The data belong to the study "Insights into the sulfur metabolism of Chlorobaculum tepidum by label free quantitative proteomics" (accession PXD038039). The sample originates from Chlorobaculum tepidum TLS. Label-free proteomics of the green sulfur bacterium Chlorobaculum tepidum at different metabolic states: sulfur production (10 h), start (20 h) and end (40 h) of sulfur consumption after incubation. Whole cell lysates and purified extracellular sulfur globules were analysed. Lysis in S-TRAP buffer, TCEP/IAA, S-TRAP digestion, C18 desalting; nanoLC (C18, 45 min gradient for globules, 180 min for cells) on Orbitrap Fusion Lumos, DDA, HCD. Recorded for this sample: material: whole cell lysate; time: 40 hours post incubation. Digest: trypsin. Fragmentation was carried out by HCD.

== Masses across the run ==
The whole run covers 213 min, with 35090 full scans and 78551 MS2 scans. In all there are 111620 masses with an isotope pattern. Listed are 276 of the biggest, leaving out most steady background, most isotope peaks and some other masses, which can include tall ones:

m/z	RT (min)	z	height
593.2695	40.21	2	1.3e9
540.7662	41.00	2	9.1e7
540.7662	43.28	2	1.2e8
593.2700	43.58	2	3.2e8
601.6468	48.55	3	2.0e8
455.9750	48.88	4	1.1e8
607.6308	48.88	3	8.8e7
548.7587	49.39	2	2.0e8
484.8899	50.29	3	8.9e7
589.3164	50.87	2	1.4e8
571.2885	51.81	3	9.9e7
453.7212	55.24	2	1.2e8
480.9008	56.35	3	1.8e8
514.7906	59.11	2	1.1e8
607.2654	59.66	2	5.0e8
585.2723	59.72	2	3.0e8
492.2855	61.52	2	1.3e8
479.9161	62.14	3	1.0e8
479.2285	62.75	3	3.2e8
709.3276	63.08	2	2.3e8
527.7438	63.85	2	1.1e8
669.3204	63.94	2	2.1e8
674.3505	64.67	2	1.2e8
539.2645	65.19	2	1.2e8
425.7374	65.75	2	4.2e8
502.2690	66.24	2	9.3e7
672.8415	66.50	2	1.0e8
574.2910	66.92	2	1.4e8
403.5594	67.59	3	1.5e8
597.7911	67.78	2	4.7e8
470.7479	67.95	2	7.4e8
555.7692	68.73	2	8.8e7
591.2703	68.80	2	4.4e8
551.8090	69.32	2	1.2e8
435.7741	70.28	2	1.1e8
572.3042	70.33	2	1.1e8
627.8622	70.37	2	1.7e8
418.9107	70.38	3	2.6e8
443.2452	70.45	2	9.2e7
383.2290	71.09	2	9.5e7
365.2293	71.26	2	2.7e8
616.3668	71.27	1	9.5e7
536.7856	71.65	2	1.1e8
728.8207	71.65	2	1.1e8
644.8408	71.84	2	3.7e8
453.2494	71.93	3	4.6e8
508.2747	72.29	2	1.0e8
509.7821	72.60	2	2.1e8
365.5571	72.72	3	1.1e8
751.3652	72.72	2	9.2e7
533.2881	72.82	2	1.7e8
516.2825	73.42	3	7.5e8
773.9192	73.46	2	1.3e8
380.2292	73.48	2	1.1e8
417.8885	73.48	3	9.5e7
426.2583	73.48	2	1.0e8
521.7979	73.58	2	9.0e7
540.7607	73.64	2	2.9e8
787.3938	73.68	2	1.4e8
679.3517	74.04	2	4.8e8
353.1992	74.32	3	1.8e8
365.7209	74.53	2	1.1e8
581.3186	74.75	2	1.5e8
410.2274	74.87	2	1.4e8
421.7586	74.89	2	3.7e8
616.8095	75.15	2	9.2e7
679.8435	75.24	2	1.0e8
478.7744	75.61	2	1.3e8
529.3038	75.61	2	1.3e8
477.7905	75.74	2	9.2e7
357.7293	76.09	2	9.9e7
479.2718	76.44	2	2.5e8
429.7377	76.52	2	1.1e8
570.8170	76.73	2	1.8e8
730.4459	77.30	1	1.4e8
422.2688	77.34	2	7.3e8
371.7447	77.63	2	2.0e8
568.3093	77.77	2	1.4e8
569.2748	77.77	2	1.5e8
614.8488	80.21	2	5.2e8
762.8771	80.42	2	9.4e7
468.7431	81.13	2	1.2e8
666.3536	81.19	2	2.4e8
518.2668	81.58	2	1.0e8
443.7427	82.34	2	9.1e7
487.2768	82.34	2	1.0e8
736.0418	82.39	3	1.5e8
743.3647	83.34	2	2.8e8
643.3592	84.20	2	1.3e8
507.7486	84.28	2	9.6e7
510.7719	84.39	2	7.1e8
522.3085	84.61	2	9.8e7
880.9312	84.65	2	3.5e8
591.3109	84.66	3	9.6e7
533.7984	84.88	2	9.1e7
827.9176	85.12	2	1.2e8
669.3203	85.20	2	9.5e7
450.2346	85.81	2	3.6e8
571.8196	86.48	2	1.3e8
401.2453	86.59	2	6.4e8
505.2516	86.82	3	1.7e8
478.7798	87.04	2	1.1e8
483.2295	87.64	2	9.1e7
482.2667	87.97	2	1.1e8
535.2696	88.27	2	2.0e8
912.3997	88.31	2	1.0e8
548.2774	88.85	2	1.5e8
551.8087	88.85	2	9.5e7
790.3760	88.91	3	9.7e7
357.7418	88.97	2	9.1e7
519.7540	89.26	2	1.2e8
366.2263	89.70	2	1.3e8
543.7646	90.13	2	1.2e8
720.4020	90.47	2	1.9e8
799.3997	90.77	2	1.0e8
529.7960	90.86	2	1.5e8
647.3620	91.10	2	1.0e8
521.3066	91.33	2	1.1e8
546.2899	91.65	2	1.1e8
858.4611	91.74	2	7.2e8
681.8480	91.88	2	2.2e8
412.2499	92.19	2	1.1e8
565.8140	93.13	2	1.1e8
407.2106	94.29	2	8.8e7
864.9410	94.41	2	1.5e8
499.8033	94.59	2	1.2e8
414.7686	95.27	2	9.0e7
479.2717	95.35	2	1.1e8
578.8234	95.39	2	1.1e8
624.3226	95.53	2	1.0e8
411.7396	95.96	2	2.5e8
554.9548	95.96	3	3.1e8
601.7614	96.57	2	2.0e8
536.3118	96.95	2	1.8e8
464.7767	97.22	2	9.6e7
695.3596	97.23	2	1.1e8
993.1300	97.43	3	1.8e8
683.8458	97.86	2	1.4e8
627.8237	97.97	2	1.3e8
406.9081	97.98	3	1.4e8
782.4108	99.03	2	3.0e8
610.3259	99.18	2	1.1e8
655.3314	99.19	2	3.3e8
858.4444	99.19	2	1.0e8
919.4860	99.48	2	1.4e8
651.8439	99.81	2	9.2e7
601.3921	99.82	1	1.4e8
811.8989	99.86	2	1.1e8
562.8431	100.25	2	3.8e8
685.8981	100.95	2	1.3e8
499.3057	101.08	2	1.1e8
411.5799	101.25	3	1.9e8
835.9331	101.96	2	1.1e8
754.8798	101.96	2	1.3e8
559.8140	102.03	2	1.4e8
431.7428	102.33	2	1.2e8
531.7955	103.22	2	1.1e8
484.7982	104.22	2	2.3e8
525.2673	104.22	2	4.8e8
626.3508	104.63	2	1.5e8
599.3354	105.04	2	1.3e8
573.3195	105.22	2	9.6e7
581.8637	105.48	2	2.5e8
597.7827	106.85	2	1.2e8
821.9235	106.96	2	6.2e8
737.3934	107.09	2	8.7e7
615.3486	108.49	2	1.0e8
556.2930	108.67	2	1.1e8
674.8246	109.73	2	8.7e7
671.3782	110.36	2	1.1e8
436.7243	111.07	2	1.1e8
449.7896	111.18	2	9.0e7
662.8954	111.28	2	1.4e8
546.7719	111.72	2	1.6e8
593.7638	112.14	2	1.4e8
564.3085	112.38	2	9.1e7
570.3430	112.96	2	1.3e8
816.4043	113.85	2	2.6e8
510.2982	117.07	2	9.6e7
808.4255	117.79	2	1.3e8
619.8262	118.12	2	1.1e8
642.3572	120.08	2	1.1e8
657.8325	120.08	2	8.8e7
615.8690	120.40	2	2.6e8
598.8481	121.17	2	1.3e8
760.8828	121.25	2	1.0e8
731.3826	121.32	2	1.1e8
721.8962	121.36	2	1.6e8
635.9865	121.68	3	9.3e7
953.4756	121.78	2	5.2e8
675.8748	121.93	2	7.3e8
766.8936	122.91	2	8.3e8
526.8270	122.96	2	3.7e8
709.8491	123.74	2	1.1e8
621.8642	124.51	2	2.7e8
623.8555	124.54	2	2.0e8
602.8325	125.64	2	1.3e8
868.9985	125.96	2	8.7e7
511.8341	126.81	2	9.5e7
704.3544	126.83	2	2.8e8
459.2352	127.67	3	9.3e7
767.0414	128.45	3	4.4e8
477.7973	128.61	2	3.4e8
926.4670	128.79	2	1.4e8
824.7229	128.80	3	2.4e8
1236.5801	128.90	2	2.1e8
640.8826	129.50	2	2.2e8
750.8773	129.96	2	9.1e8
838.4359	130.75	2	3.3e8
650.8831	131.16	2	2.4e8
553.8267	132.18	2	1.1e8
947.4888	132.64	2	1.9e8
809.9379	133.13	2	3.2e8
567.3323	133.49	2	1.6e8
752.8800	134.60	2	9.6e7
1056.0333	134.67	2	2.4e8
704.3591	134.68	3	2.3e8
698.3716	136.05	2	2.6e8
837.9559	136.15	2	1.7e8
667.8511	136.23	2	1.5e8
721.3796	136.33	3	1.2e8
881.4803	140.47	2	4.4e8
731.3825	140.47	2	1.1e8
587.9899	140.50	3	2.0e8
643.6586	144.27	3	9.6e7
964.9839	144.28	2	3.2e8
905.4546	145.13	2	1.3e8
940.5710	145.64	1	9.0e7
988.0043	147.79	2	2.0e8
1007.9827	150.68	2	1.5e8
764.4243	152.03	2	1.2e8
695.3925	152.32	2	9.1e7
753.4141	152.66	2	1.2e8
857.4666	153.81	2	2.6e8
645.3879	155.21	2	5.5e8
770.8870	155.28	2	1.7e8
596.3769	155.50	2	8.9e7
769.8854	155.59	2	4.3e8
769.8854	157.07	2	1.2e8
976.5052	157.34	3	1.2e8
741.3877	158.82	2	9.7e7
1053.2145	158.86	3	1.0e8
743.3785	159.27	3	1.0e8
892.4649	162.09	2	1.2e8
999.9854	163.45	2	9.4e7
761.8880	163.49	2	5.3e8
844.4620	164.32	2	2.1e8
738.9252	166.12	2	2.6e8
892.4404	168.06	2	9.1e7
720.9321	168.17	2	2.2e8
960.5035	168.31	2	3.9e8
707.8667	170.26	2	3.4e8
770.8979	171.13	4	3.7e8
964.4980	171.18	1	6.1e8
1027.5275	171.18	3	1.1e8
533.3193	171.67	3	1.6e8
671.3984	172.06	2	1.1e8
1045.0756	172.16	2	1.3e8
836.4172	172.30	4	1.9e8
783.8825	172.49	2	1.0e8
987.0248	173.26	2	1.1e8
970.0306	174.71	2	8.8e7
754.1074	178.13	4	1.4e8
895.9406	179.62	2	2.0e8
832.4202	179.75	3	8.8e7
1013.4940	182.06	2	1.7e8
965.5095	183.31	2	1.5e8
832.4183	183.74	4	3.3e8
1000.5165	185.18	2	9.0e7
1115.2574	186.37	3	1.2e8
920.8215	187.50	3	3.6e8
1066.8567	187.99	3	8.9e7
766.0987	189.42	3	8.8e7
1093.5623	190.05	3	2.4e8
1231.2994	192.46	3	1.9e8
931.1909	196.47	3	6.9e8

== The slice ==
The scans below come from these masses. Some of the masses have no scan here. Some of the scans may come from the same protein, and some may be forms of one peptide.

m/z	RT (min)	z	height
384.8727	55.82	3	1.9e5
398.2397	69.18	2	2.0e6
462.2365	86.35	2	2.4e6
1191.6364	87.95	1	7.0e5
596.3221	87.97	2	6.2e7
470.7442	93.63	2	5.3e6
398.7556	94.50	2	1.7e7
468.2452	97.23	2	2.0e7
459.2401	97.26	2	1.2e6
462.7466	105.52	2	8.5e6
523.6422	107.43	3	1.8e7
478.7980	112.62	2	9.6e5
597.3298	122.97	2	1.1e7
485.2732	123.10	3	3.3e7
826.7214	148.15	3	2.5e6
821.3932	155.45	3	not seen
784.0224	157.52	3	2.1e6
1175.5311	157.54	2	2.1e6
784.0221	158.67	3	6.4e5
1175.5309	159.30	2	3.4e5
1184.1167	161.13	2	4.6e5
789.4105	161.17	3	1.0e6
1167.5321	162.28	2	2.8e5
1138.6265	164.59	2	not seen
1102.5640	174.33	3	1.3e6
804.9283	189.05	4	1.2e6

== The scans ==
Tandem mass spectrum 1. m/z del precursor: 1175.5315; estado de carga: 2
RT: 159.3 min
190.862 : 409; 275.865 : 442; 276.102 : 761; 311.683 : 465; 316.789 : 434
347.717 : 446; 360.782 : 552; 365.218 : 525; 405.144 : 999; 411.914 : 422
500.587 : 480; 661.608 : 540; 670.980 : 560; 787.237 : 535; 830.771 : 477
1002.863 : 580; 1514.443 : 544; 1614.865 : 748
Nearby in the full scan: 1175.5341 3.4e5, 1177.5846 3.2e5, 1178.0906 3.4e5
Candidate: M(+15.99)QEVYDANFENDSLEALFAK
Posterior probability: 60%
Other candidates: none
Source protein: Methylthioribose-1-phosphate isomerase (mtnA, Q8KBH1), if the peptide is right
Fragment annotation: {"b3": 405.144, "b2": 276.102, "y3": 365.218}

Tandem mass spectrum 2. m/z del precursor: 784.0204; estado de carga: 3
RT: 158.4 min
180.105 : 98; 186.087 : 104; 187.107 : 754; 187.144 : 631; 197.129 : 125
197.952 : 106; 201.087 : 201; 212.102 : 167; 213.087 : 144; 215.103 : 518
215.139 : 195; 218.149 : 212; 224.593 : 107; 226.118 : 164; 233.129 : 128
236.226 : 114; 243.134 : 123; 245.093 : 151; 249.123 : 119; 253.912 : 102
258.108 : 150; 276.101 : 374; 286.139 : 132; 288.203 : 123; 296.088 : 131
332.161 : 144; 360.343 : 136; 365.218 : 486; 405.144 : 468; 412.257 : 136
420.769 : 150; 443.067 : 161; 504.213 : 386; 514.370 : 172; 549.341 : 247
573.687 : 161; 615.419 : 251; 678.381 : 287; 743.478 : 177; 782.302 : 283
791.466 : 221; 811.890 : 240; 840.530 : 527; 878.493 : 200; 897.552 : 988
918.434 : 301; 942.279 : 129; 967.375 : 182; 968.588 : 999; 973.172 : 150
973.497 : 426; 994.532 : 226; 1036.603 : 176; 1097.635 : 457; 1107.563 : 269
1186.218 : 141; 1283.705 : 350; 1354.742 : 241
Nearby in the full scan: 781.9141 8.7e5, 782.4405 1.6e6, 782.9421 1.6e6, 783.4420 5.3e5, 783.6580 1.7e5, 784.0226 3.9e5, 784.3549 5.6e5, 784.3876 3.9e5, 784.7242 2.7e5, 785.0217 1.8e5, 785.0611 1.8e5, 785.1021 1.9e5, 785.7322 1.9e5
Candidate: M(+15.99)QEVYDANFENDSLEALFAK
Posterior probability: 99%
Other candidates: none
Source protein: Methylthioribose-1-phosphate isomerase (mtnA, Q8KBH1)
Fragment annotation: {"y3": 365.218, "b3": 405.144, "b4": 504.213, "b2": 276.101, "y6": 678.381, "b6": 782.302, "y10": 1107.563, "y5": 549.341, "y7": 791.466, "y2": 218.149, "y8": 878.493, "b8": 967.375, "b2-CH4SO": 212.102}

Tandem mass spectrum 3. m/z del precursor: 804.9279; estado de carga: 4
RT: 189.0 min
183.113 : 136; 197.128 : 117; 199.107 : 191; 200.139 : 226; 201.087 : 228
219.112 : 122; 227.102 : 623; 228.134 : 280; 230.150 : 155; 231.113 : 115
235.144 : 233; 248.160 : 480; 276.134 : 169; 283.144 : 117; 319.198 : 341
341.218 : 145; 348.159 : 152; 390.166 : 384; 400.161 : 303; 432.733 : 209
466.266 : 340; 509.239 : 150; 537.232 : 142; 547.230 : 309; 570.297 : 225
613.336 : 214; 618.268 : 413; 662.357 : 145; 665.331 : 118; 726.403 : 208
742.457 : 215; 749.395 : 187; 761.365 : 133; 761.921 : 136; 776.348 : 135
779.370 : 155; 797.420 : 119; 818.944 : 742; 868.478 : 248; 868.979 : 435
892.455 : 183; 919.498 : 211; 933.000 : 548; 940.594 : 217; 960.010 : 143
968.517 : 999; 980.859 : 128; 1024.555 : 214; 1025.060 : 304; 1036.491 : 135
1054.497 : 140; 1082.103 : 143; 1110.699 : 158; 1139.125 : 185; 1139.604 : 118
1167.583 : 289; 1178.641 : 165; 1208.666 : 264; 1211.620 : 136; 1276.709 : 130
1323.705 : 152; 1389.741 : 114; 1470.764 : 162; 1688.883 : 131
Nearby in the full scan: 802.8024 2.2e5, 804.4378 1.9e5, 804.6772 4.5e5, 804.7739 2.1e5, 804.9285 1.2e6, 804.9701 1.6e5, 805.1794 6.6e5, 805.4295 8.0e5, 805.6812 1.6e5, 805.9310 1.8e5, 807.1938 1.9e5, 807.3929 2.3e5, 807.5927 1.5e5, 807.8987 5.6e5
Candidate: AGFPEYFKNLIAEVNASRPTAVNLFFATK isolated at M+1
Posterior probability: 99%
Other candidates: none
Source protein: Methylthioribose-1-phosphate isomerase (mtnA, Q8KBH1)
Fragment annotation: {"y18++": 968.517, "y15++": 818.944, "int. PE": 227.102, "y17++": 933.000, "y2": 248.160, "y16++ 13C": 868.979, "int. PEY": 390.166, "y3": 319.198, "y4": 466.266, "y19++": 1025.060, "b10": 1167.583, "int. NL": 228.134, "y11": 1208.666, "y16++": 868.478, "int. AE": 201.087, "int. NL-CO": 200.139, "y5": 613.336, "y13++": 726.403, "int. PT": 199.107, "b3": 276.134, "int. PEYFKN": 779.370, "y2-H2O": 230.150, "int. NLI": 341.218, "y18-NH3++": 960.010, "int. FPEY": 537.232, "b9": 1054.497, "y14++": 761.921, "b9-H2O": 1036.491, "y26+++": 980.859, "int. FA": 219.112, "int. PEYFK": 665.331}

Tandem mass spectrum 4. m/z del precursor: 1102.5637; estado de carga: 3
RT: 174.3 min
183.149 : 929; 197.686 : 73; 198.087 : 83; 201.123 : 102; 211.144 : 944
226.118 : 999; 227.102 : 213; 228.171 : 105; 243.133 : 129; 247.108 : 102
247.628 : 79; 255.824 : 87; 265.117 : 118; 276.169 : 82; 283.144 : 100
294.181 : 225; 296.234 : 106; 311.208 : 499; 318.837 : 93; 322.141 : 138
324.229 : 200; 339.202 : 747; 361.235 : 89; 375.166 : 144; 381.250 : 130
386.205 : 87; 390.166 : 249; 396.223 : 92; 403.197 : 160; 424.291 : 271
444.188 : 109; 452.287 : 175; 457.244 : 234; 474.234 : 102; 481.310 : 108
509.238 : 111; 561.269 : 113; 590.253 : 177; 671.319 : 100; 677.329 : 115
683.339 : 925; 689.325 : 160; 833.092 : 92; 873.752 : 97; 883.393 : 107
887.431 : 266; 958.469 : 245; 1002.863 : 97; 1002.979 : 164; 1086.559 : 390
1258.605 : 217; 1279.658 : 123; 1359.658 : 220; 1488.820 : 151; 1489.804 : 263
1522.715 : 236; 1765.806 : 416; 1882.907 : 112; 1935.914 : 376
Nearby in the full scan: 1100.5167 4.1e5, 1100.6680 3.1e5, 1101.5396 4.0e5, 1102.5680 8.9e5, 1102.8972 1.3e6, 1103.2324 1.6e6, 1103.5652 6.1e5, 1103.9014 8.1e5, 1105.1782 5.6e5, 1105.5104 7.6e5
Candidate: GAPLIGASAGYTVVLGINEYTGDKAGFPEYFK
Posterior probability: 90%
Other candidates: none
Source protein: Methylthioribose-1-phosphate isomerase (mtnA, Q8KBH1)
Fragment annotation: {"b3": 226.118, "int. PL": 211.144, "int. PL-CO": 183.149, "y5": 683.339, "b4": 339.202, "a4": 311.208, "y15": 1765.806, "y9": 1086.559, "y17": 1935.914, "a5": 424.291, "y7": 887.431, "int. PEY": 390.166, "y8": 958.469, "y13": 1522.715, "y3": 457.244, "y2": 294.181, "y12": 1359.658, "y11": 1258.605, "int. PE": 227.102, "int. PLI": 324.229, "b5": 452.287, "int. GYT": 322.141, "int. PLIG": 381.250, "int. YT": 265.117, "int. YT-H2O": 247.108, "int. TV": 201.123, "y12-H2O++": 671.319, "y2-H2O": 276.169}

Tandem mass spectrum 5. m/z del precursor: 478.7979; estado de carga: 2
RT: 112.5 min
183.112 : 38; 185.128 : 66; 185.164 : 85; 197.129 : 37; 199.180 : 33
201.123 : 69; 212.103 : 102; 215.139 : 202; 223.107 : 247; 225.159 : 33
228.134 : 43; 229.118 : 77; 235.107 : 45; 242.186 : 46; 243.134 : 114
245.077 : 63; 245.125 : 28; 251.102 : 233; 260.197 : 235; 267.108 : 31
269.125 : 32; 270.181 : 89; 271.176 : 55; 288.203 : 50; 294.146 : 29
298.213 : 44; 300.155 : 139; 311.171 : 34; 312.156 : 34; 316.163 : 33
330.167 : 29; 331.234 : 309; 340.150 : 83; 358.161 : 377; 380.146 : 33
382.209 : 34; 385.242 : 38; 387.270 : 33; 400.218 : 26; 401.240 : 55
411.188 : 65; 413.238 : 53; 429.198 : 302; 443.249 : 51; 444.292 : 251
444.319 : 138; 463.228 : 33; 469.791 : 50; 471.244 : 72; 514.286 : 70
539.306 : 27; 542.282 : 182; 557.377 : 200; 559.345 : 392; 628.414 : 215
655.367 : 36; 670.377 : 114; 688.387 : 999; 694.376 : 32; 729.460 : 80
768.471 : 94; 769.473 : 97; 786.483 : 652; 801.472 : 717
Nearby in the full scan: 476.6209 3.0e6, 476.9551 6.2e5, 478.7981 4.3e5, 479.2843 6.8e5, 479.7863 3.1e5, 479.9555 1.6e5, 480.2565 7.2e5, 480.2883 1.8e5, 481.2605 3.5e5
Candidate: GIGTALGVIR
Posterior probability: 99%
Other candidates: none
Source protein: Methylthioribose-1-phosphate isomerase (mtnA, Q8KBH1)
Fragment annotation: {"y8": 786.483, "y4": 444.292, "y6": 628.414, "y5": 557.377, "y8-H2O": 768.471, "int. LGV": 270.181, "y7": 729.460, "y2-NH3": 271.176, "prec-H2O++": 469.791, "y2": 288.203, "b3": 228.134, "b5-H2O": 382.209, "b4-H2O": 311.171, "y3": 387.270, "b5": 400.218}

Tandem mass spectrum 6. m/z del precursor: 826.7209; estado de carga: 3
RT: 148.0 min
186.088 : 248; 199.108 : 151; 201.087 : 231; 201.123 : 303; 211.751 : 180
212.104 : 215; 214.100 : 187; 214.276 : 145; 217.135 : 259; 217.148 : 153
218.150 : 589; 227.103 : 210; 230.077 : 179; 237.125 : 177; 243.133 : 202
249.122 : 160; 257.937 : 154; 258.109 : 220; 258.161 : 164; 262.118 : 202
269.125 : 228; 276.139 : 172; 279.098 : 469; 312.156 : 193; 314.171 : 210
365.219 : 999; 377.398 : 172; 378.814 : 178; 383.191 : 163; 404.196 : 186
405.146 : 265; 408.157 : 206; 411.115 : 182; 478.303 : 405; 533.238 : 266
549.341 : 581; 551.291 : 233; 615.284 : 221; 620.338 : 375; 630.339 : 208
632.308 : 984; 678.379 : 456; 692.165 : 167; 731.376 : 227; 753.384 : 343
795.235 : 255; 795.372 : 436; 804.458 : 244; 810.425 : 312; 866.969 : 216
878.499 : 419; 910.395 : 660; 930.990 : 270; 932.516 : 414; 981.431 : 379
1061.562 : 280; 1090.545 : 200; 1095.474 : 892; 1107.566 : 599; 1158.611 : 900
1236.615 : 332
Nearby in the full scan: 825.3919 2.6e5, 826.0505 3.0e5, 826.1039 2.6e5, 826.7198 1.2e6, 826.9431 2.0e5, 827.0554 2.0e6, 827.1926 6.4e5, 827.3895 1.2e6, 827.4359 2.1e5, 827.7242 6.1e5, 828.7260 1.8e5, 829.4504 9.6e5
Against scan 2, the neutral mass is about 128.10 Da heavier. Shared peaks include that scan's y2, y3, y5, y6, y8 and y10. Moved by the same mass: that scan's b2 to 404.196 (b3 here), b3 to 533.238 (b4 here), b4 to 632.308 (b5 here), b6 to 910.395 (b7 here), b8 to 1095.474 (b9 here).
Candidate: KM(+15.99)QEVYDANFENDSLEALFAK
Posterior probability: 99%
Other candidates: none
Source protein: Methylthioribose-1-phosphate isomerase (mtnA, Q8KBH1)
Fragment annotation: {"y3": 365.219, "b5": 632.308, "b9": 1095.474, "b7": 910.395, "y10": 1107.566, "y2": 218.150, "y5": 549.341, "int. YD": 279.098, "y6": 678.379, "b6": 795.372, "y8": 878.499, "y4": 478.303, "b8": 981.431, "y11": 1236.615, "y2-NH3": 201.123, "b4": 533.238, "int. M(+15.99)QE": 405.146, "int. AN": 186.088, "int. EA": 201.087, "b6-CH4SO": 731.376, "b5-NH3": 615.284, "int. QE": 258.109, "int. LEA": 314.171, "int. LE": 243.133, "int. NF": 262.118, "y10-NH3": 1090.545, "b3": 404.196, "int. ND": 230.077, "b2": 276.139}

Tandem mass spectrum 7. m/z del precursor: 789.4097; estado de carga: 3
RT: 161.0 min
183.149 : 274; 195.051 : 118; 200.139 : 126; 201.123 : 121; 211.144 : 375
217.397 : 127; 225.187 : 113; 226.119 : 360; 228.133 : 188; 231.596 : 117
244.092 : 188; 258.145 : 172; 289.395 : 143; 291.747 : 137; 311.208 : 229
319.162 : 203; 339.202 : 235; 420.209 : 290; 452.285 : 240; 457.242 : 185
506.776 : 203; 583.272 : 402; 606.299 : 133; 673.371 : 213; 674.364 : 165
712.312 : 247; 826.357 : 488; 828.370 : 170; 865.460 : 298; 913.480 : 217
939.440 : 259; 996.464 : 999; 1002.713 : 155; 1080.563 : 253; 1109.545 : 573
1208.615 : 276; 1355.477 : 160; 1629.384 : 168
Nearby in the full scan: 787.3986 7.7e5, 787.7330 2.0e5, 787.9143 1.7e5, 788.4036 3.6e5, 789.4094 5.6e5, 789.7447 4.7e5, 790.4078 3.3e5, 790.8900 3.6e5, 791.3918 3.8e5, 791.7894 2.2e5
Against scan 4, this peptide measures about 939.46 Da lighter. Shared peaks include that scan's b3, b4 and b5. Moved by the same mass: that scan's y15 to 826.357 (y7 here), y17 to 996.464 (y9 here).
Candidate: GAPLIGASAGYTVVLGINEYTGDK
Posterior probability: 99%
Other candidates: none
Source protein: Methylthioribose-1-phosphate isomerase (mtnA, Q8KBH1)
Fragment annotation: {"y9": 996.464, "y10": 1109.545, "y7": 826.357, "y5": 583.272, "int. PL": 211.144, "b3": 226.119, "y4": 420.209, "y11": 1208.615, "int. PL-CO": 183.149, "y8": 939.440, "y6": 712.312, "b5": 452.285, "b4": 339.202, "a4": 311.208, "y3": 319.162, "int. IN": 228.133, "int. NE": 244.092, "int. IN-CO": 200.139, "int. TV": 201.123}

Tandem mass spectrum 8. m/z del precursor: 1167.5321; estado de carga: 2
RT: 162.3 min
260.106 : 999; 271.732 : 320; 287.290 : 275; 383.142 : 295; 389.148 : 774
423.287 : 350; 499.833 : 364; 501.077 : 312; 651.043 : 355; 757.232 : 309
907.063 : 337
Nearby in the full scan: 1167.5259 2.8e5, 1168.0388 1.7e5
Candidate: MQEVYDANFENDSLEALFAK
Posterior probability: 60%
Other candidates: none
Source protein: Methylthioribose-1-phosphate isomerase (mtnA, Q8KBH1), if the peptide is right
Fragment annotation: {"b2": 260.106, "b3": 389.148}

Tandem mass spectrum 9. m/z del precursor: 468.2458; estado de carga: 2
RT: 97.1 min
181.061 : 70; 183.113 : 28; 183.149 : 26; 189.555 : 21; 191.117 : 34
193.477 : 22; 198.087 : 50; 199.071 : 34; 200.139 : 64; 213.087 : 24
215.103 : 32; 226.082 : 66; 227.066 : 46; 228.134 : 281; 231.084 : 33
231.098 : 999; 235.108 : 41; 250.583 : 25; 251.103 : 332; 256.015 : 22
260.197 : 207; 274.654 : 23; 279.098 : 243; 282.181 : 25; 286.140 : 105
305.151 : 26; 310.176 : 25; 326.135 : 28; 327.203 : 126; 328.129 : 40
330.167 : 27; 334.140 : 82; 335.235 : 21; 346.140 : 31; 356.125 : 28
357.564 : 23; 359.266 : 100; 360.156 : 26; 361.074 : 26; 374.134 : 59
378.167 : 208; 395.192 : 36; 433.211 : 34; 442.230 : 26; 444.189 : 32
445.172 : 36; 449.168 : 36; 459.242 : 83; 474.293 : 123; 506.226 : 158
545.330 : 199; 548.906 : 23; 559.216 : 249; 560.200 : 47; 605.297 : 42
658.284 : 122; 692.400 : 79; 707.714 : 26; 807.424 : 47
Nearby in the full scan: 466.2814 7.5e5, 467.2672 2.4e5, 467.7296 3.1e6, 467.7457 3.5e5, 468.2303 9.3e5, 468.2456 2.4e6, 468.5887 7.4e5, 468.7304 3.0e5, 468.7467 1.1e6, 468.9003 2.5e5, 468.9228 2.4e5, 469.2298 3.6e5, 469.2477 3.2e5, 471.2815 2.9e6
Candidate: QDFADVLK
Posterior probability: 99%
Other candidates: none
Source protein: Methylthioribose-1-phosphate isomerase (mtnA, Q8KBH1)
Fragment annotation: {"b5-H2O": 559.216, "y2": 260.197, "y5": 545.330, "y4": 474.293, "b6-H2O": 658.284, "int. ADV": 286.140, "y3": 359.266, "prec-H2O++": 459.242, "int. DFA": 334.140, "y6": 692.400, "b2-H2O": 226.082, "b3-NH3": 374.134, "b5-NH3": 560.200, "y7": 807.424, "b2-NH3": 227.066, "int. DFAD": 449.168, "b4-NH3": 445.172, "int. FADV": 433.211, "b4-H2O": 444.189}
Apparently also in the isolation window: DYVQVVPD/2 at m/z 467.73, with y2 231.098, b2 279.098, y3 330.167, b3 378.167, b4 506.226, b5 605.297

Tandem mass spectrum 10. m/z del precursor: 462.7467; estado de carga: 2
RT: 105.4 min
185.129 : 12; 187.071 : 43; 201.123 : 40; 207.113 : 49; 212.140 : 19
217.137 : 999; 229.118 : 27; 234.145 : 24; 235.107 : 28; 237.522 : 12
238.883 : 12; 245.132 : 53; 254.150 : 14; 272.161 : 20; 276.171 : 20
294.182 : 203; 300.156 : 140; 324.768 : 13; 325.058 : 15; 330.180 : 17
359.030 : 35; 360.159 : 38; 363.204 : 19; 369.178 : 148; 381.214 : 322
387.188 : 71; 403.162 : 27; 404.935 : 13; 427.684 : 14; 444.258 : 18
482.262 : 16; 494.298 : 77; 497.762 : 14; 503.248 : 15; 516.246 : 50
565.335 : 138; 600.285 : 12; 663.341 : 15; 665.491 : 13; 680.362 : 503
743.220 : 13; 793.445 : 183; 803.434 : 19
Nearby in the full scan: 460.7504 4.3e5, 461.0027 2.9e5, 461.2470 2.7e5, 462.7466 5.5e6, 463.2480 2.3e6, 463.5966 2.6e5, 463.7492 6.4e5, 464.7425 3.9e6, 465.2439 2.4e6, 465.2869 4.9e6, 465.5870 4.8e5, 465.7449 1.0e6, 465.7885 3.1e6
Candidate: MIDAISFK
Posterior probability: 99%
Other candidates: none
Source protein: Methylthioribose-1-phosphate isomerase (mtnA, Q8KBH1)
Fragment annotation: {"a2": 217.137, "y6": 680.362, "y3": 381.214, "y2": 294.182, "y7": 793.445, "int. IDA": 300.156, "y5": 565.335, "y4": 494.298, "int. DAIS": 387.188, "b2": 245.132, "int. SF-CO": 207.113, "int. DA": 187.071, "int. IS": 201.123, "b3": 360.159, "int. SF": 235.107, "int. ID": 229.118, "y2-H2O": 276.171, "int. AIS": 272.161, "y3-H2O": 363.204, "y6-NH3": 663.341, "int. AIS-H2O": 254.150, "int. AI": 185.129}

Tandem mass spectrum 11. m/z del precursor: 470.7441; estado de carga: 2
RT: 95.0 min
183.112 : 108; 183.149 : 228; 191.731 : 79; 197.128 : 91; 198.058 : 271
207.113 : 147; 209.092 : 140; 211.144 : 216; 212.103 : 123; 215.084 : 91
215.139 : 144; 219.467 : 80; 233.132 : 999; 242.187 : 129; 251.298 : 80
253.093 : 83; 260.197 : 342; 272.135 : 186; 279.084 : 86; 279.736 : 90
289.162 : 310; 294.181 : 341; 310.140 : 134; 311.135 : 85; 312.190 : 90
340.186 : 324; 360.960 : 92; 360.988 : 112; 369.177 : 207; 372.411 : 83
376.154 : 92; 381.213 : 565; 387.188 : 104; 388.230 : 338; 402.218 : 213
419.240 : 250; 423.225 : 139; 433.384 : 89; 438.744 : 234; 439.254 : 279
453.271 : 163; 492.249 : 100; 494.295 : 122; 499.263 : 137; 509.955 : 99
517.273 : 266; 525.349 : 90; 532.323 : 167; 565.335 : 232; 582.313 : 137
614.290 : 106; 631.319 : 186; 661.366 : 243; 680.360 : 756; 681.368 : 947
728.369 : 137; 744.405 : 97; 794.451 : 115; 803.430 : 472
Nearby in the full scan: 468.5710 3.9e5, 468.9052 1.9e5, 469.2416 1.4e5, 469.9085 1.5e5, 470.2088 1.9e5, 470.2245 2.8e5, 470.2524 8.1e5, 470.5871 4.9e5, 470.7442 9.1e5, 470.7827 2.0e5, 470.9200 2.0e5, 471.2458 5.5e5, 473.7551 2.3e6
Relative to scan 10, the neutral mass is about 15.99 Da heavier. The peaks in common include scan 10's y2, y3, y4, y5 and y6. Shifted by that mass: that scan's b3 to 376.154.
Candidate: M(+15.99)IDAISFK
Posterior probability: 99%
Other candidates: none
Source protein: Methylthioribose-1-phosphate isomerase (mtnA, Q8KBH1)
Fragment annotation: {"a2": 233.132, "y6": 680.360, "y3": 381.213, "y2": 294.181, "prec-CH4SO++": 438.744, "y5": 565.335, "y4": 494.295, "int. DAIS": 387.188, "b3": 376.154, "b2-CH4SO": 197.128}

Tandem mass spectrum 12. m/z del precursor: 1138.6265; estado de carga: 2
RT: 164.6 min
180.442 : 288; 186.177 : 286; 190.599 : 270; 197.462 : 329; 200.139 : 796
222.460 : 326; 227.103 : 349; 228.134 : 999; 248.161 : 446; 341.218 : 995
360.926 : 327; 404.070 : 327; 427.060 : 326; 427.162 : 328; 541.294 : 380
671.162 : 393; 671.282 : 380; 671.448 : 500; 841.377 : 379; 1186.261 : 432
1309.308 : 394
Candidate: NLIAEVNASRPTAVNLFFATK
Posterior probability: 60%
Other candidates: none
Source protein: Methylthioribose-1-phosphate isomerase (mtnA, Q8KBH1), if the peptide is right
Fragment annotation: {"b2": 228.134, "b3": 341.218, "a2": 200.139, "y2": 248.161, "b5": 541.294}

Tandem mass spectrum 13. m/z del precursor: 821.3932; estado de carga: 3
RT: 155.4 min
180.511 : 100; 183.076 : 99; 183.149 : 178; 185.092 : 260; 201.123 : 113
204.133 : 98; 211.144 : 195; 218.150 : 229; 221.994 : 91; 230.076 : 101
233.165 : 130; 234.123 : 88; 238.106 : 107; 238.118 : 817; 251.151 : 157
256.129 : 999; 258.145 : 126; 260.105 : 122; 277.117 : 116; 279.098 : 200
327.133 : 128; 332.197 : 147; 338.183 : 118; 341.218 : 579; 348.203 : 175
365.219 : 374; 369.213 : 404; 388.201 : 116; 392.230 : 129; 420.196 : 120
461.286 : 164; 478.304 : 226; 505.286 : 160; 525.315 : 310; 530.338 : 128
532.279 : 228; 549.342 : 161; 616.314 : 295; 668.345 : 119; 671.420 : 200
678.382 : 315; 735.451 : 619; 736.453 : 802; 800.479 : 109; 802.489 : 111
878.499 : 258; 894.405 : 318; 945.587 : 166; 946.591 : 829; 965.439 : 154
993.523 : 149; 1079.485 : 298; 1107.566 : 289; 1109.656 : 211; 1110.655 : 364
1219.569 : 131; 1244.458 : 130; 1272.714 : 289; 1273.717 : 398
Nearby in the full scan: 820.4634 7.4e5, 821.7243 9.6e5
Against scan 6, the neutral mass is about 15.98 Da lighter. Shared peaks include that scan's y2, y3, y4, y5, y6, y8 and y10. Moved by the same mass: that scan's b5 to 616.314, b7 to 894.405, b8 to 965.439, b9 to 1079.485.
Candidate: KMQEVYDANFENDSLEALFAK
Posterior probability: 99%
Other candidates: none
Source protein: Methylthioribose-1-phosphate isomerase (mtnA, Q8KBH1)
Fragment annotation: {"y3": 365.219, "b7": 894.405, "y6": 678.382, "b9": 1079.485, "b5": 616.314, "y10": 1107.566, "y8": 878.499, "y2": 218.150, "y4": 478.304, "y5": 549.342, "b8": 965.439, "y9": 993.523, "int. ALF": 332.197, "b3": 388.201, "y2-NH3": 201.123}

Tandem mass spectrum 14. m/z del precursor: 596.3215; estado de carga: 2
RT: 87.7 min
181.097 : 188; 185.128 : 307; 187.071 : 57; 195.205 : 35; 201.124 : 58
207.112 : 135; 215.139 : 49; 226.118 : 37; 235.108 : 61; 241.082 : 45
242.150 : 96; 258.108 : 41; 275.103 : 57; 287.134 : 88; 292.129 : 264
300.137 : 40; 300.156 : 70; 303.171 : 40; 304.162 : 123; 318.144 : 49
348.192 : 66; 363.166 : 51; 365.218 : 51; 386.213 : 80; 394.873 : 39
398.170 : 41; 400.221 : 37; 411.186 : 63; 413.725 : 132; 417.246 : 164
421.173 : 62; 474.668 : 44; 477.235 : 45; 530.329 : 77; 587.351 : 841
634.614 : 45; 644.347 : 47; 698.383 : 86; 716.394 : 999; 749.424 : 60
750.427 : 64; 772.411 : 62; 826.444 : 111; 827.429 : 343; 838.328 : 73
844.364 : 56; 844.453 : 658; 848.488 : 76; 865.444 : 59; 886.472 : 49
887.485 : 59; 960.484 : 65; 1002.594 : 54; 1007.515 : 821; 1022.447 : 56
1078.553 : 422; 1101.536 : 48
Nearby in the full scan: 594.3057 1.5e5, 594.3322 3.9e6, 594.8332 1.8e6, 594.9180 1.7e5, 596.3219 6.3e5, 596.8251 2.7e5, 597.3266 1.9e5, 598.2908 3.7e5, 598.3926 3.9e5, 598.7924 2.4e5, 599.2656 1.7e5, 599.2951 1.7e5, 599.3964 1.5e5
Candidate: LAYQEGLIER
Posterior probability: 99%
Other candidates: none
Source protein: Methylthioribose-1-phosphate isomerase (mtnA, Q8KBH1)
Fragment annotation: {"y6": 716.394, "y5": 587.351, "y8": 1007.515, "y7": 844.453, "y9": 1078.553, "y7-NH3": 827.429, "b2": 185.128, "int. YQ": 292.129, "y3": 417.246, "int. AY-CO": 207.112, "y7-H2O++": 413.725, "y2": 304.162, "y7-H2O": 826.444, "y2-NH3": 287.134, "y6-H2O": 698.383, "y4": 530.329, "int. EGL": 300.156, "b3": 348.192, "int. YQE": 421.173, "int. AY": 235.108, "int. EG": 187.071, "int. AYQ": 363.166, "int. QE": 258.108, "y3-NH3": 400.221}

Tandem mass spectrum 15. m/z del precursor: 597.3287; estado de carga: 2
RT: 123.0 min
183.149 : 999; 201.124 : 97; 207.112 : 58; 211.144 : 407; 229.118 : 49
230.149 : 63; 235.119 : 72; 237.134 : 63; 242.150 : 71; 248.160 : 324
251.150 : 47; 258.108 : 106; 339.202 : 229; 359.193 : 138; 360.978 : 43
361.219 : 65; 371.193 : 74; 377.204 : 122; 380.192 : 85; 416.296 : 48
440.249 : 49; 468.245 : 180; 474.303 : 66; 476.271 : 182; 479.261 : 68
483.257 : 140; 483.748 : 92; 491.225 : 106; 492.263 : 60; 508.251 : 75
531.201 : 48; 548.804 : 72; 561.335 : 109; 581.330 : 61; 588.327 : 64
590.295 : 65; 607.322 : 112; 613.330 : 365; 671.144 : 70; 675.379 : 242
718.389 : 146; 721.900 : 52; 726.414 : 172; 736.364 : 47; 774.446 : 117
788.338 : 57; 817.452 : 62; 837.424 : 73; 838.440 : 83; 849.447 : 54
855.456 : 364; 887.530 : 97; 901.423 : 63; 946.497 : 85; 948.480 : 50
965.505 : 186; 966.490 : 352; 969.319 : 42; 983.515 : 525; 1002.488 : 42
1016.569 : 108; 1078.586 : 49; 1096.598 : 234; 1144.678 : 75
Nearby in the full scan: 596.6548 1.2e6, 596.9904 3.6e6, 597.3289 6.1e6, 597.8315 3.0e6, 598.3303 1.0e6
Candidate: PLQEIHVETK
Posterior probability: 99%
Other candidates: none
Source protein: Methylthioribose-1-phosphate isomerase (mtnA, Q8KBH1)
Fragment annotation: {"a2": 183.149, "y8": 983.515, "b2": 211.144, "y5": 613.330, "y7": 855.456, "y8-NH3": 966.490, "y2": 248.160, "y9": 1096.598, "b3": 339.202, "y8-H2O": 965.505, "y4": 476.271, "b4": 468.245, "y6": 726.414, "b6": 718.389, "y8-H2O++": 483.257, "y3-H2O": 359.193, "y3": 377.204, "int. QE": 258.108, "int. VE-CO": 201.124, "y8-NH3++": 483.748, "b8": 946.497, "int. EIH": 380.192, "int. QEIH": 508.251, "int. LQE": 371.193, "y9++": 548.804, "int. LQ": 242.150, "int. EIHV": 479.261, "prec-H2O++": 588.327, "y2-H2O": 230.149, "int. HV": 237.134, "b7": 817.452, "b5": 581.330, "y8++": 492.263, "int. VE": 229.118, "a4": 440.249, "y9-H2O": 1078.586, "int. IH": 251.150}

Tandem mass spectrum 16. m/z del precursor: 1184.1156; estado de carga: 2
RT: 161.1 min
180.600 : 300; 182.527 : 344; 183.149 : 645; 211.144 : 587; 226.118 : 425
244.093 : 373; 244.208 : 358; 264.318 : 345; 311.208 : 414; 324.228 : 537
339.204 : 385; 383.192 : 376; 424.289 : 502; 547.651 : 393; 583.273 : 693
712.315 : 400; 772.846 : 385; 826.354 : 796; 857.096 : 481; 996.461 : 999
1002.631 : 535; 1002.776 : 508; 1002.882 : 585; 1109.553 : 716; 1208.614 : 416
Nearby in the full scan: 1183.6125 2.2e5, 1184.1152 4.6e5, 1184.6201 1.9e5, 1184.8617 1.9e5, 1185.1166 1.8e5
Candidate: GAPLIGASAGYTVVLGINEYTGDK isolated at M+1
Posterior probability: 90%
Other candidates: none
Source protein: Methylthioribose-1-phosphate isomerase (mtnA, Q8KBH1)
Fragment annotation: {"y9": 996.461, "y7": 826.354, "y10": 1109.553, "y5": 583.273, "int. PLI": 324.228, "b3": 226.118, "y11": 1208.614, "a4": 311.208, "y6": 712.315, "b4": 339.204}

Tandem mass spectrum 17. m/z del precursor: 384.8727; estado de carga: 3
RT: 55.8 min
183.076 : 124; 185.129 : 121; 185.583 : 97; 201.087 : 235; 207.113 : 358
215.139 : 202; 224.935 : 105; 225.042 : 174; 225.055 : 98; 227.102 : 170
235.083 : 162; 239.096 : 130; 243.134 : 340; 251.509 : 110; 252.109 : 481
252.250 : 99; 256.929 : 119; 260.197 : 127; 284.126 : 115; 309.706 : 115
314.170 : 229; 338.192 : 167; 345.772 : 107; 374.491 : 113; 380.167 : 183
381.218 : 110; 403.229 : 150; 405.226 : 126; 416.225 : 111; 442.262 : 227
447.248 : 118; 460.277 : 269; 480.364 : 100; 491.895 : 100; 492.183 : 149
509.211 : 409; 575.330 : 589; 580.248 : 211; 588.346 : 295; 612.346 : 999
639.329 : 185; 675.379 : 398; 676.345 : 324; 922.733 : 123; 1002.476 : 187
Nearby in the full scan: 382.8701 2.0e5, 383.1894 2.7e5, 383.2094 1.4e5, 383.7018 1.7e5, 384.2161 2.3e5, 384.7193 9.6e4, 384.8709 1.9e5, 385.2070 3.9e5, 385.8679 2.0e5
Candidate: NHQEAIEAIK
Posterior probability: 99%
Other candidates: none
Source protein: Methylthioribose-1-phosphate isomerase (mtnA, Q8KBH1)
Fragment annotation: {"b2": 252.109, "b4": 509.211, "y4": 460.277, "y4-H2O": 442.262, "b5": 580.248, "b3": 380.167, "b2-NH3": 235.083, "b4-NH3": 492.183, "y2": 260.197}
Apparently also in the isolation window: LEAYSGKLDR/3 at m/z 384.54, with b2 243.134, b3 314.170, y3 403.229, y5 588.346, y6 675.379

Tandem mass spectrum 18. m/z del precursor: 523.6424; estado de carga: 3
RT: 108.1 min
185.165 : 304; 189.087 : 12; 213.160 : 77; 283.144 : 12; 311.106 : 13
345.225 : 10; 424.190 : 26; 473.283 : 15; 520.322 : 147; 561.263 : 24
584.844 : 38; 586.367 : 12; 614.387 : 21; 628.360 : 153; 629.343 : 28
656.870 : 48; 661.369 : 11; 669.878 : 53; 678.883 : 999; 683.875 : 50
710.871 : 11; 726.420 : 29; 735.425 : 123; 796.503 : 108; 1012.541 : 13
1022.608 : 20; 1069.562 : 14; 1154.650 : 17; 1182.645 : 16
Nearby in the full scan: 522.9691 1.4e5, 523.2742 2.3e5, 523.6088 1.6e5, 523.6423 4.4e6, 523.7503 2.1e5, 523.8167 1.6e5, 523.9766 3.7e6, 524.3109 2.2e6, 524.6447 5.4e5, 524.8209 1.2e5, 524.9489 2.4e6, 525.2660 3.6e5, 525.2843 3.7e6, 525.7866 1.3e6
Candidate: VITSESRPLLQGLR
Posterior probability: 99%
Other candidates: none
Source protein: Methylthioribose-1-phosphate isomerase (mtnA, Q8KBH1)
Fragment annotation: {"y12++": 678.883, "a2": 185.165, "y11++": 628.360, "y9++": 520.322, "y13++": 735.425, "y7": 796.503, "b2": 213.160, "y12-H2O++": 669.878, "y10++": 584.844, "y13-H2O++": 726.420, "y9-NH3": 1022.608, "y4": 473.283, "y5": 586.367, "int. TS": 189.087, "y3": 345.225}

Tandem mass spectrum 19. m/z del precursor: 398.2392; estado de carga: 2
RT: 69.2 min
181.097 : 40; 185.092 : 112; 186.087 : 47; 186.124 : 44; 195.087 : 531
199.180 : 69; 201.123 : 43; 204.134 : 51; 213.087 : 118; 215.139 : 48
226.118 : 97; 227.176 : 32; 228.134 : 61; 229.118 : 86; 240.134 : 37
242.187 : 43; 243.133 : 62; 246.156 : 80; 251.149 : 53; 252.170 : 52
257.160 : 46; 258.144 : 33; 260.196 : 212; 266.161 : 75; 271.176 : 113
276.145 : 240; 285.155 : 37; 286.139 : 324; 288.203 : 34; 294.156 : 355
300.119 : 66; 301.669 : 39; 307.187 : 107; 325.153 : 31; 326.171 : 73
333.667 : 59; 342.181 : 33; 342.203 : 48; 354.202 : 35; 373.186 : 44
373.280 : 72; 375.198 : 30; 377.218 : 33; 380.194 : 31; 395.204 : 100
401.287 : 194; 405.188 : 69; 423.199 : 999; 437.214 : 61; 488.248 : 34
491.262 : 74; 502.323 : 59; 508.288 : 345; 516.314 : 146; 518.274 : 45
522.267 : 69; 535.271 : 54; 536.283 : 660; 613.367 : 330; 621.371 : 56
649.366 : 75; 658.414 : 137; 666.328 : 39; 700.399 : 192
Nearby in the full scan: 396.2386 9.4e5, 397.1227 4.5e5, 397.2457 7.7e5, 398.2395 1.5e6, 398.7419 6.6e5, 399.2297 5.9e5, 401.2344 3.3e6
Candidate: HGVELLK
Posterior probability: 99%
Other candidates: none
Source protein: Methylthioribose-1-phosphate isomerase (mtnA, Q8KBH1)
Fragment annotation: {"b4": 423.199, "b5": 536.283, "b2": 195.087, "b3": 294.156, "a5": 508.288, "int. GVE": 286.139, "b3-H2O": 276.145, "y2": 260.196, "y6": 658.414, "a4": 395.204, "int. VE": 229.118, "b6": 649.366, "a3": 266.161, "y3": 373.280, "b4-H2O": 405.188, "int. LL-CO": 199.180, "int. EL": 243.133, "y4": 502.323, "a6": 621.371, "int. EL-CO": 215.139, "int. VEL": 342.203, "b5-H2O": 518.274, "int. VE-CO": 201.123, "y2-H2O": 242.187, "int. LL": 227.176}
Apparently also in the isolation window: PSPDILR/2 at m/z 399.23, with b2 185.092, y2 288.203, y3 401.287, y4 516.314, y5 613.367, y6 700.399

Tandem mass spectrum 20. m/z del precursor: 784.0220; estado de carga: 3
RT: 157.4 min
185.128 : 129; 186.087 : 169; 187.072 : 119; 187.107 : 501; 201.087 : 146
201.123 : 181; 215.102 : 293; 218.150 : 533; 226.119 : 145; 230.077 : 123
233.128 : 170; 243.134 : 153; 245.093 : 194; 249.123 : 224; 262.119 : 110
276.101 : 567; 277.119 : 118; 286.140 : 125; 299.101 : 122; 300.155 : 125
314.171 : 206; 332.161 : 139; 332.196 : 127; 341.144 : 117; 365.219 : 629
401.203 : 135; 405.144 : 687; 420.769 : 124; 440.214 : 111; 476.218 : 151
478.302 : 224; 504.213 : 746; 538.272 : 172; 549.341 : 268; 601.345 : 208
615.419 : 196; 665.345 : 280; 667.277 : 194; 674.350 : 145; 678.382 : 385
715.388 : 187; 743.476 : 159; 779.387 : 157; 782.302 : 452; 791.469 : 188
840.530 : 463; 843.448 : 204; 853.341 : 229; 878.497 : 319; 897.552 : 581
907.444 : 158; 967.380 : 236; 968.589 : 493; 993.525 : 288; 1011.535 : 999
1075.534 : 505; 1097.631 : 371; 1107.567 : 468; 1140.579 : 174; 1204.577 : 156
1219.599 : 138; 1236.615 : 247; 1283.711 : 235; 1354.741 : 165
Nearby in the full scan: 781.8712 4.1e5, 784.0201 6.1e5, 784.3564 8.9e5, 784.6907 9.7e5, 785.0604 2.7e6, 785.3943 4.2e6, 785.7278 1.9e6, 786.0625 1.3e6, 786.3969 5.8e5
Same precursor as scan 2. Recurring here: that scan's b8, y2, y3, y5, y6, y7, y8 and y10.
Candidate: M(+15.99)QEVYDANFENDSLEALFAK
Posterior probability: 99%
Other candidates: none
Source protein: Methylthioribose-1-phosphate isomerase (mtnA, Q8KBH1)
Fragment annotation: {"b4": 504.213, "b3": 405.144, "y3": 365.219, "b2": 276.101, "y2": 218.150, "y10": 1107.567, "b6": 782.302, "y6": 678.382, "y8": 878.497, "y9": 993.525, "y5": 549.341, "y11": 1236.615, "b8": 967.380, "b7": 853.341, "int. FE-CO": 249.123, "y4": 478.302, "int. LEA": 314.171, "b5": 667.277, "y7": 791.469, "y2-NH3": 201.123, "int. AN": 186.087, "int. LE": 243.134, "a4": 476.218, "int. EA": 201.087, "int. SLEA": 401.203, "int. AL": 185.128, "int. ALF": 332.196, "int. ND": 230.077, "int. DA": 187.072, "int. FE": 277.119, "b3-CH4SO": 341.144, "b4-CH4SO": 440.214, "int. NF": 262.119}

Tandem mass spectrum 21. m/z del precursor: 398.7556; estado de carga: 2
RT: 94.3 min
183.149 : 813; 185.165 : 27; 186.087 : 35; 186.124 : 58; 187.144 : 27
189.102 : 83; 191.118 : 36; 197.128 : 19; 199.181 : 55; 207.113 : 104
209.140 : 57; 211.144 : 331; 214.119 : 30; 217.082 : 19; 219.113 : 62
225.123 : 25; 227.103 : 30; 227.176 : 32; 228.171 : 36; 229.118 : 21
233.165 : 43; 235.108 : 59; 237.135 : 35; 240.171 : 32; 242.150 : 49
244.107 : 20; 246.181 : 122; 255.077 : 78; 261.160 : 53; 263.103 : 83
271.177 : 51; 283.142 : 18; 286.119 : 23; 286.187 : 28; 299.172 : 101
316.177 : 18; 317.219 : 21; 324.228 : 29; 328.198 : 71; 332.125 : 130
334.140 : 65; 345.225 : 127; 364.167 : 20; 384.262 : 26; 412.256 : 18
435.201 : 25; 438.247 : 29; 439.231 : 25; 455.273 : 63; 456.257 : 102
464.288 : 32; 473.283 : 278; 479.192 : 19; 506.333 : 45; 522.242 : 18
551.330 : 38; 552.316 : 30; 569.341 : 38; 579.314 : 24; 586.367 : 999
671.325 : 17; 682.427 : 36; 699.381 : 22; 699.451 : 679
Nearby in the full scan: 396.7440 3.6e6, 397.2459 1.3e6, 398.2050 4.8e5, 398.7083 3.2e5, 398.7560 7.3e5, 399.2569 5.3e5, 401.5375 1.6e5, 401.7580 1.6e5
Against scan 18, this peptide measures about 772.41 Da lighter. Shared peaks include scan 18's y3, y4 and y5.
Candidate: PLLQGLR
Posterior probability: 95%
Other candidates: none
Source protein: Methylthioribose-1-phosphate isomerase (mtnA, Q8KBH1)
Fragment annotation: {"y5": 586.367, "a2": 183.149, "y6": 699.451, "b2": 211.144, "y4": 473.283, "y3": 345.225, "y4-NH3": 456.257, "int. LQG": 299.172, "y3-NH3": 328.198, "y4-H2O": 455.273, "int. LL-CO": 199.181, "y2-NH3": 271.177, "int. LQ": 242.150, "y5-NH3": 569.341, "y6-NH3": 682.427, "int. QG": 186.087, "int. LL": 227.176, "b3": 324.228, "int. LLQG": 412.256}

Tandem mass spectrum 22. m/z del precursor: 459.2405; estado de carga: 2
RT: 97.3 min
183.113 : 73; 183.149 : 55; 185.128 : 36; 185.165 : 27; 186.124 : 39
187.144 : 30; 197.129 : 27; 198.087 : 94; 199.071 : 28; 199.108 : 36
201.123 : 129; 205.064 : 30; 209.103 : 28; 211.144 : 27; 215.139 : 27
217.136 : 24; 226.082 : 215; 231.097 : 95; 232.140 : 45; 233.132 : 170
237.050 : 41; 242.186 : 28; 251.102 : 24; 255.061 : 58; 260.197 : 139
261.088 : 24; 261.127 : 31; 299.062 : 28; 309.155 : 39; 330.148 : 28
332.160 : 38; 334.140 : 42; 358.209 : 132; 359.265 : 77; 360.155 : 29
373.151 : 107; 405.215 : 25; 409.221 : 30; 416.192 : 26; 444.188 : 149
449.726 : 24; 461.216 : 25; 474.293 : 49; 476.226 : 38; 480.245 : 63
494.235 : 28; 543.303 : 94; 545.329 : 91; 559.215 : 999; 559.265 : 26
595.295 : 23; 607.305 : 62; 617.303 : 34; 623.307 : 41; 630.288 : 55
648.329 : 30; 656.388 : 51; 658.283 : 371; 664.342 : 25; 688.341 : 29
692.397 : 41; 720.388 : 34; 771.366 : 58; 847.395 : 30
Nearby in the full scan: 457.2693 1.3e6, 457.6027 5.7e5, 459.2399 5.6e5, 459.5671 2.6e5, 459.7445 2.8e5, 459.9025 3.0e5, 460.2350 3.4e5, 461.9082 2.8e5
Against scan 9, this peptide measures about 18.01 Da lighter. Shared peaks include that scan's y2, y3, y4, y5 and y6.
Candidate: QD(-18.01)FADVLK
Posterior probability: 90%
Other candidates: none
Source protein: Methylthioribose-1-phosphate isomerase (mtnA, Q8KBH1)
Fragment annotation: {"b5": 559.215, "b6": 658.283, "b2": 226.082, "b4": 444.188, "y2": 260.197, "b3": 373.151, "a2": 198.087, "y5": 545.329, "y3": 359.265, "b7": 771.366, "a6": 630.288, "y4": 474.293, "int. FAD": 334.140, "y6": 692.397, "y2-H2O": 242.186, "a4": 416.192}

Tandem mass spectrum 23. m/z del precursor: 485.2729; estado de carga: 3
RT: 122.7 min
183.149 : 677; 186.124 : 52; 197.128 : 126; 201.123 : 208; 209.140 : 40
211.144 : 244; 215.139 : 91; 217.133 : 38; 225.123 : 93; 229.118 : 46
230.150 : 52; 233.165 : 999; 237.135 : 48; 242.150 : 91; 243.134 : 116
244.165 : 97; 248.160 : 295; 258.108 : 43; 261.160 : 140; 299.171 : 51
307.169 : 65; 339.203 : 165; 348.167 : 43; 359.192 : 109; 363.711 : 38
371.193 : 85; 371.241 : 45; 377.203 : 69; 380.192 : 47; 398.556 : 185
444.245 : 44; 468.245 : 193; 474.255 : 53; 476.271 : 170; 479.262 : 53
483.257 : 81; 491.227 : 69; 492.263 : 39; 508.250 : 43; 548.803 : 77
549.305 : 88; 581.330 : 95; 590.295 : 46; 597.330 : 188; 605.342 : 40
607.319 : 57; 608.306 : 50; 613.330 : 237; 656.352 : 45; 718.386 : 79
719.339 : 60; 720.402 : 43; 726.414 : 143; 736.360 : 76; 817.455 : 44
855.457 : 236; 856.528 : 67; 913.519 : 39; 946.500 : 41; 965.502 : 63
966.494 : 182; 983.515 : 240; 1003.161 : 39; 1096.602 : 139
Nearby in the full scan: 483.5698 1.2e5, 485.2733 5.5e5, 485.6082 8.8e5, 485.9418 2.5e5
Relative to scan 15, the neutral mass is about 260.15 Da heavier. Shared peaks include scan 15's y4, y5, y6, y7, y8, y8++, y9 and y9++.
Candidate: FLPLQEIHVETK
Posterior probability: 99%
Other candidates: none
Source protein: Methylthioribose-1-phosphate isomerase (mtnA, Q8KBH1)
Fragment annotation: {"a2": 233.165, "int. LP-CO": 183.149, "y2": 248.160, "int. LP": 211.144, "y8": 983.515, "y5": 613.330, "y7": 855.457, "int. VE-CO": 201.123, "int. PLQE": 468.245, "y10++": 597.330, "y10+++": 398.556, "y8-NH3": 966.494, "y4": 476.271, "int. PLQ": 339.203, "y6": 726.414, "b2": 261.160, "y9": 1096.602, "int. EI": 243.134, "y3-H2O": 359.192, "int. PLQEI": 581.330, "int. EI-H2O": 225.123, "int. EI-CO": 215.139, "int. LQ": 242.150, "y9++ 13C": 549.305, "int. LQE": 371.193, "y8-H2O++": 483.257, "int. PLQEIH": 718.386, "y9++": 548.803, "y3": 377.203, "y5++": 307.169, "y8-H2O": 965.502, "int. EIHV": 479.262, "y2-H2O": 230.150, "int. HV": 237.135, "int. EIH": 380.192, "int. VE": 229.118, "int. QE": 258.108, "int. QEIH": 508.250, "int. HV-CO": 209.140, "y8++": 492.263, "y6++": 363.711}

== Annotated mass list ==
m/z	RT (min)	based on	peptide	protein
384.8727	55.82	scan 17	NHQEAIEAIK	mtnA
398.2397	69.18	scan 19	HGVELLK	mtnA
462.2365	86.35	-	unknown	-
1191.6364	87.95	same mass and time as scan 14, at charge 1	LAYQEGLIER	mtnA
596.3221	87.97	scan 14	LAYQEGLIER	mtnA
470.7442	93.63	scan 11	M(+15.99)IDAISFK	mtnA
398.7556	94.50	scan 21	PLLQGLR	mtnA
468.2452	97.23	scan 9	QDFADVLK	mtnA
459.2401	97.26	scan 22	QD(-18.01)FADVLK	mtnA
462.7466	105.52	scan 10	MIDAISFK	mtnA
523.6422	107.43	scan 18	VITSESRPLLQGLR	mtnA
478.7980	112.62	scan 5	GIGTALGVIR	mtnA
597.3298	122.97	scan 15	PLQEIHVETK	mtnA
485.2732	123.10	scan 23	FLPLQEIHVETK	mtnA
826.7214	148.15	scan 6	KM(+15.99)QEVYDANFENDSLEALFAK	mtnA
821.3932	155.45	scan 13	KMQEVYDANFENDSLEALFAK	mtnA
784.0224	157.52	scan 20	M(+15.99)QEVYDANFENDSLEALFAK	mtnA
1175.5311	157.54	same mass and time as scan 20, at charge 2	M(+15.99)QEVYDANFENDSLEALFAK	mtnA
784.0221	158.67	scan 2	M(+15.99)QEVYDANFENDSLEALFAK	mtnA
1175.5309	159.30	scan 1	M(+15.99)QEVYDANFENDSLEALFAK (uncertain)	mtnA, if the peptide is right
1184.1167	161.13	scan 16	GAPLIGASAGYTVVLGINEYTGDK isolated at M+1	mtnA
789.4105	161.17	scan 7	GAPLIGASAGYTVVLGINEYTGDK	mtnA
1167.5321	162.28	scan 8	MQEVYDANFENDSLEALFAK (uncertain)	mtnA, if the peptide is right
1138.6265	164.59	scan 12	NLIAEVNASRPTAVNLFFATK (uncertain)	mtnA, if the peptide is right
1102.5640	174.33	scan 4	GAPLIGASAGYTVVLGINEYTGDKAGFPEYFK	mtnA
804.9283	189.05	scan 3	AGFPEYFKNLIAEVNASRPTAVNLFFATK isolated at M+1	mtnA

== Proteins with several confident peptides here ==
- Scans 2, 3, 4, 5, 6, 7, 9, 10, 11, 13, 14, 15, 16, 17, 18, 19, 20, 21, 22 and 23: 15 peptides of Methylthioribose-1-phosphate isomerase (mtnA, Q8KBH1). These scans cover residues 1-8, 19-40, 46-119, 141-155 and 174-207 of its 354 residues. Scans 1, 8 and 12 may belong here too.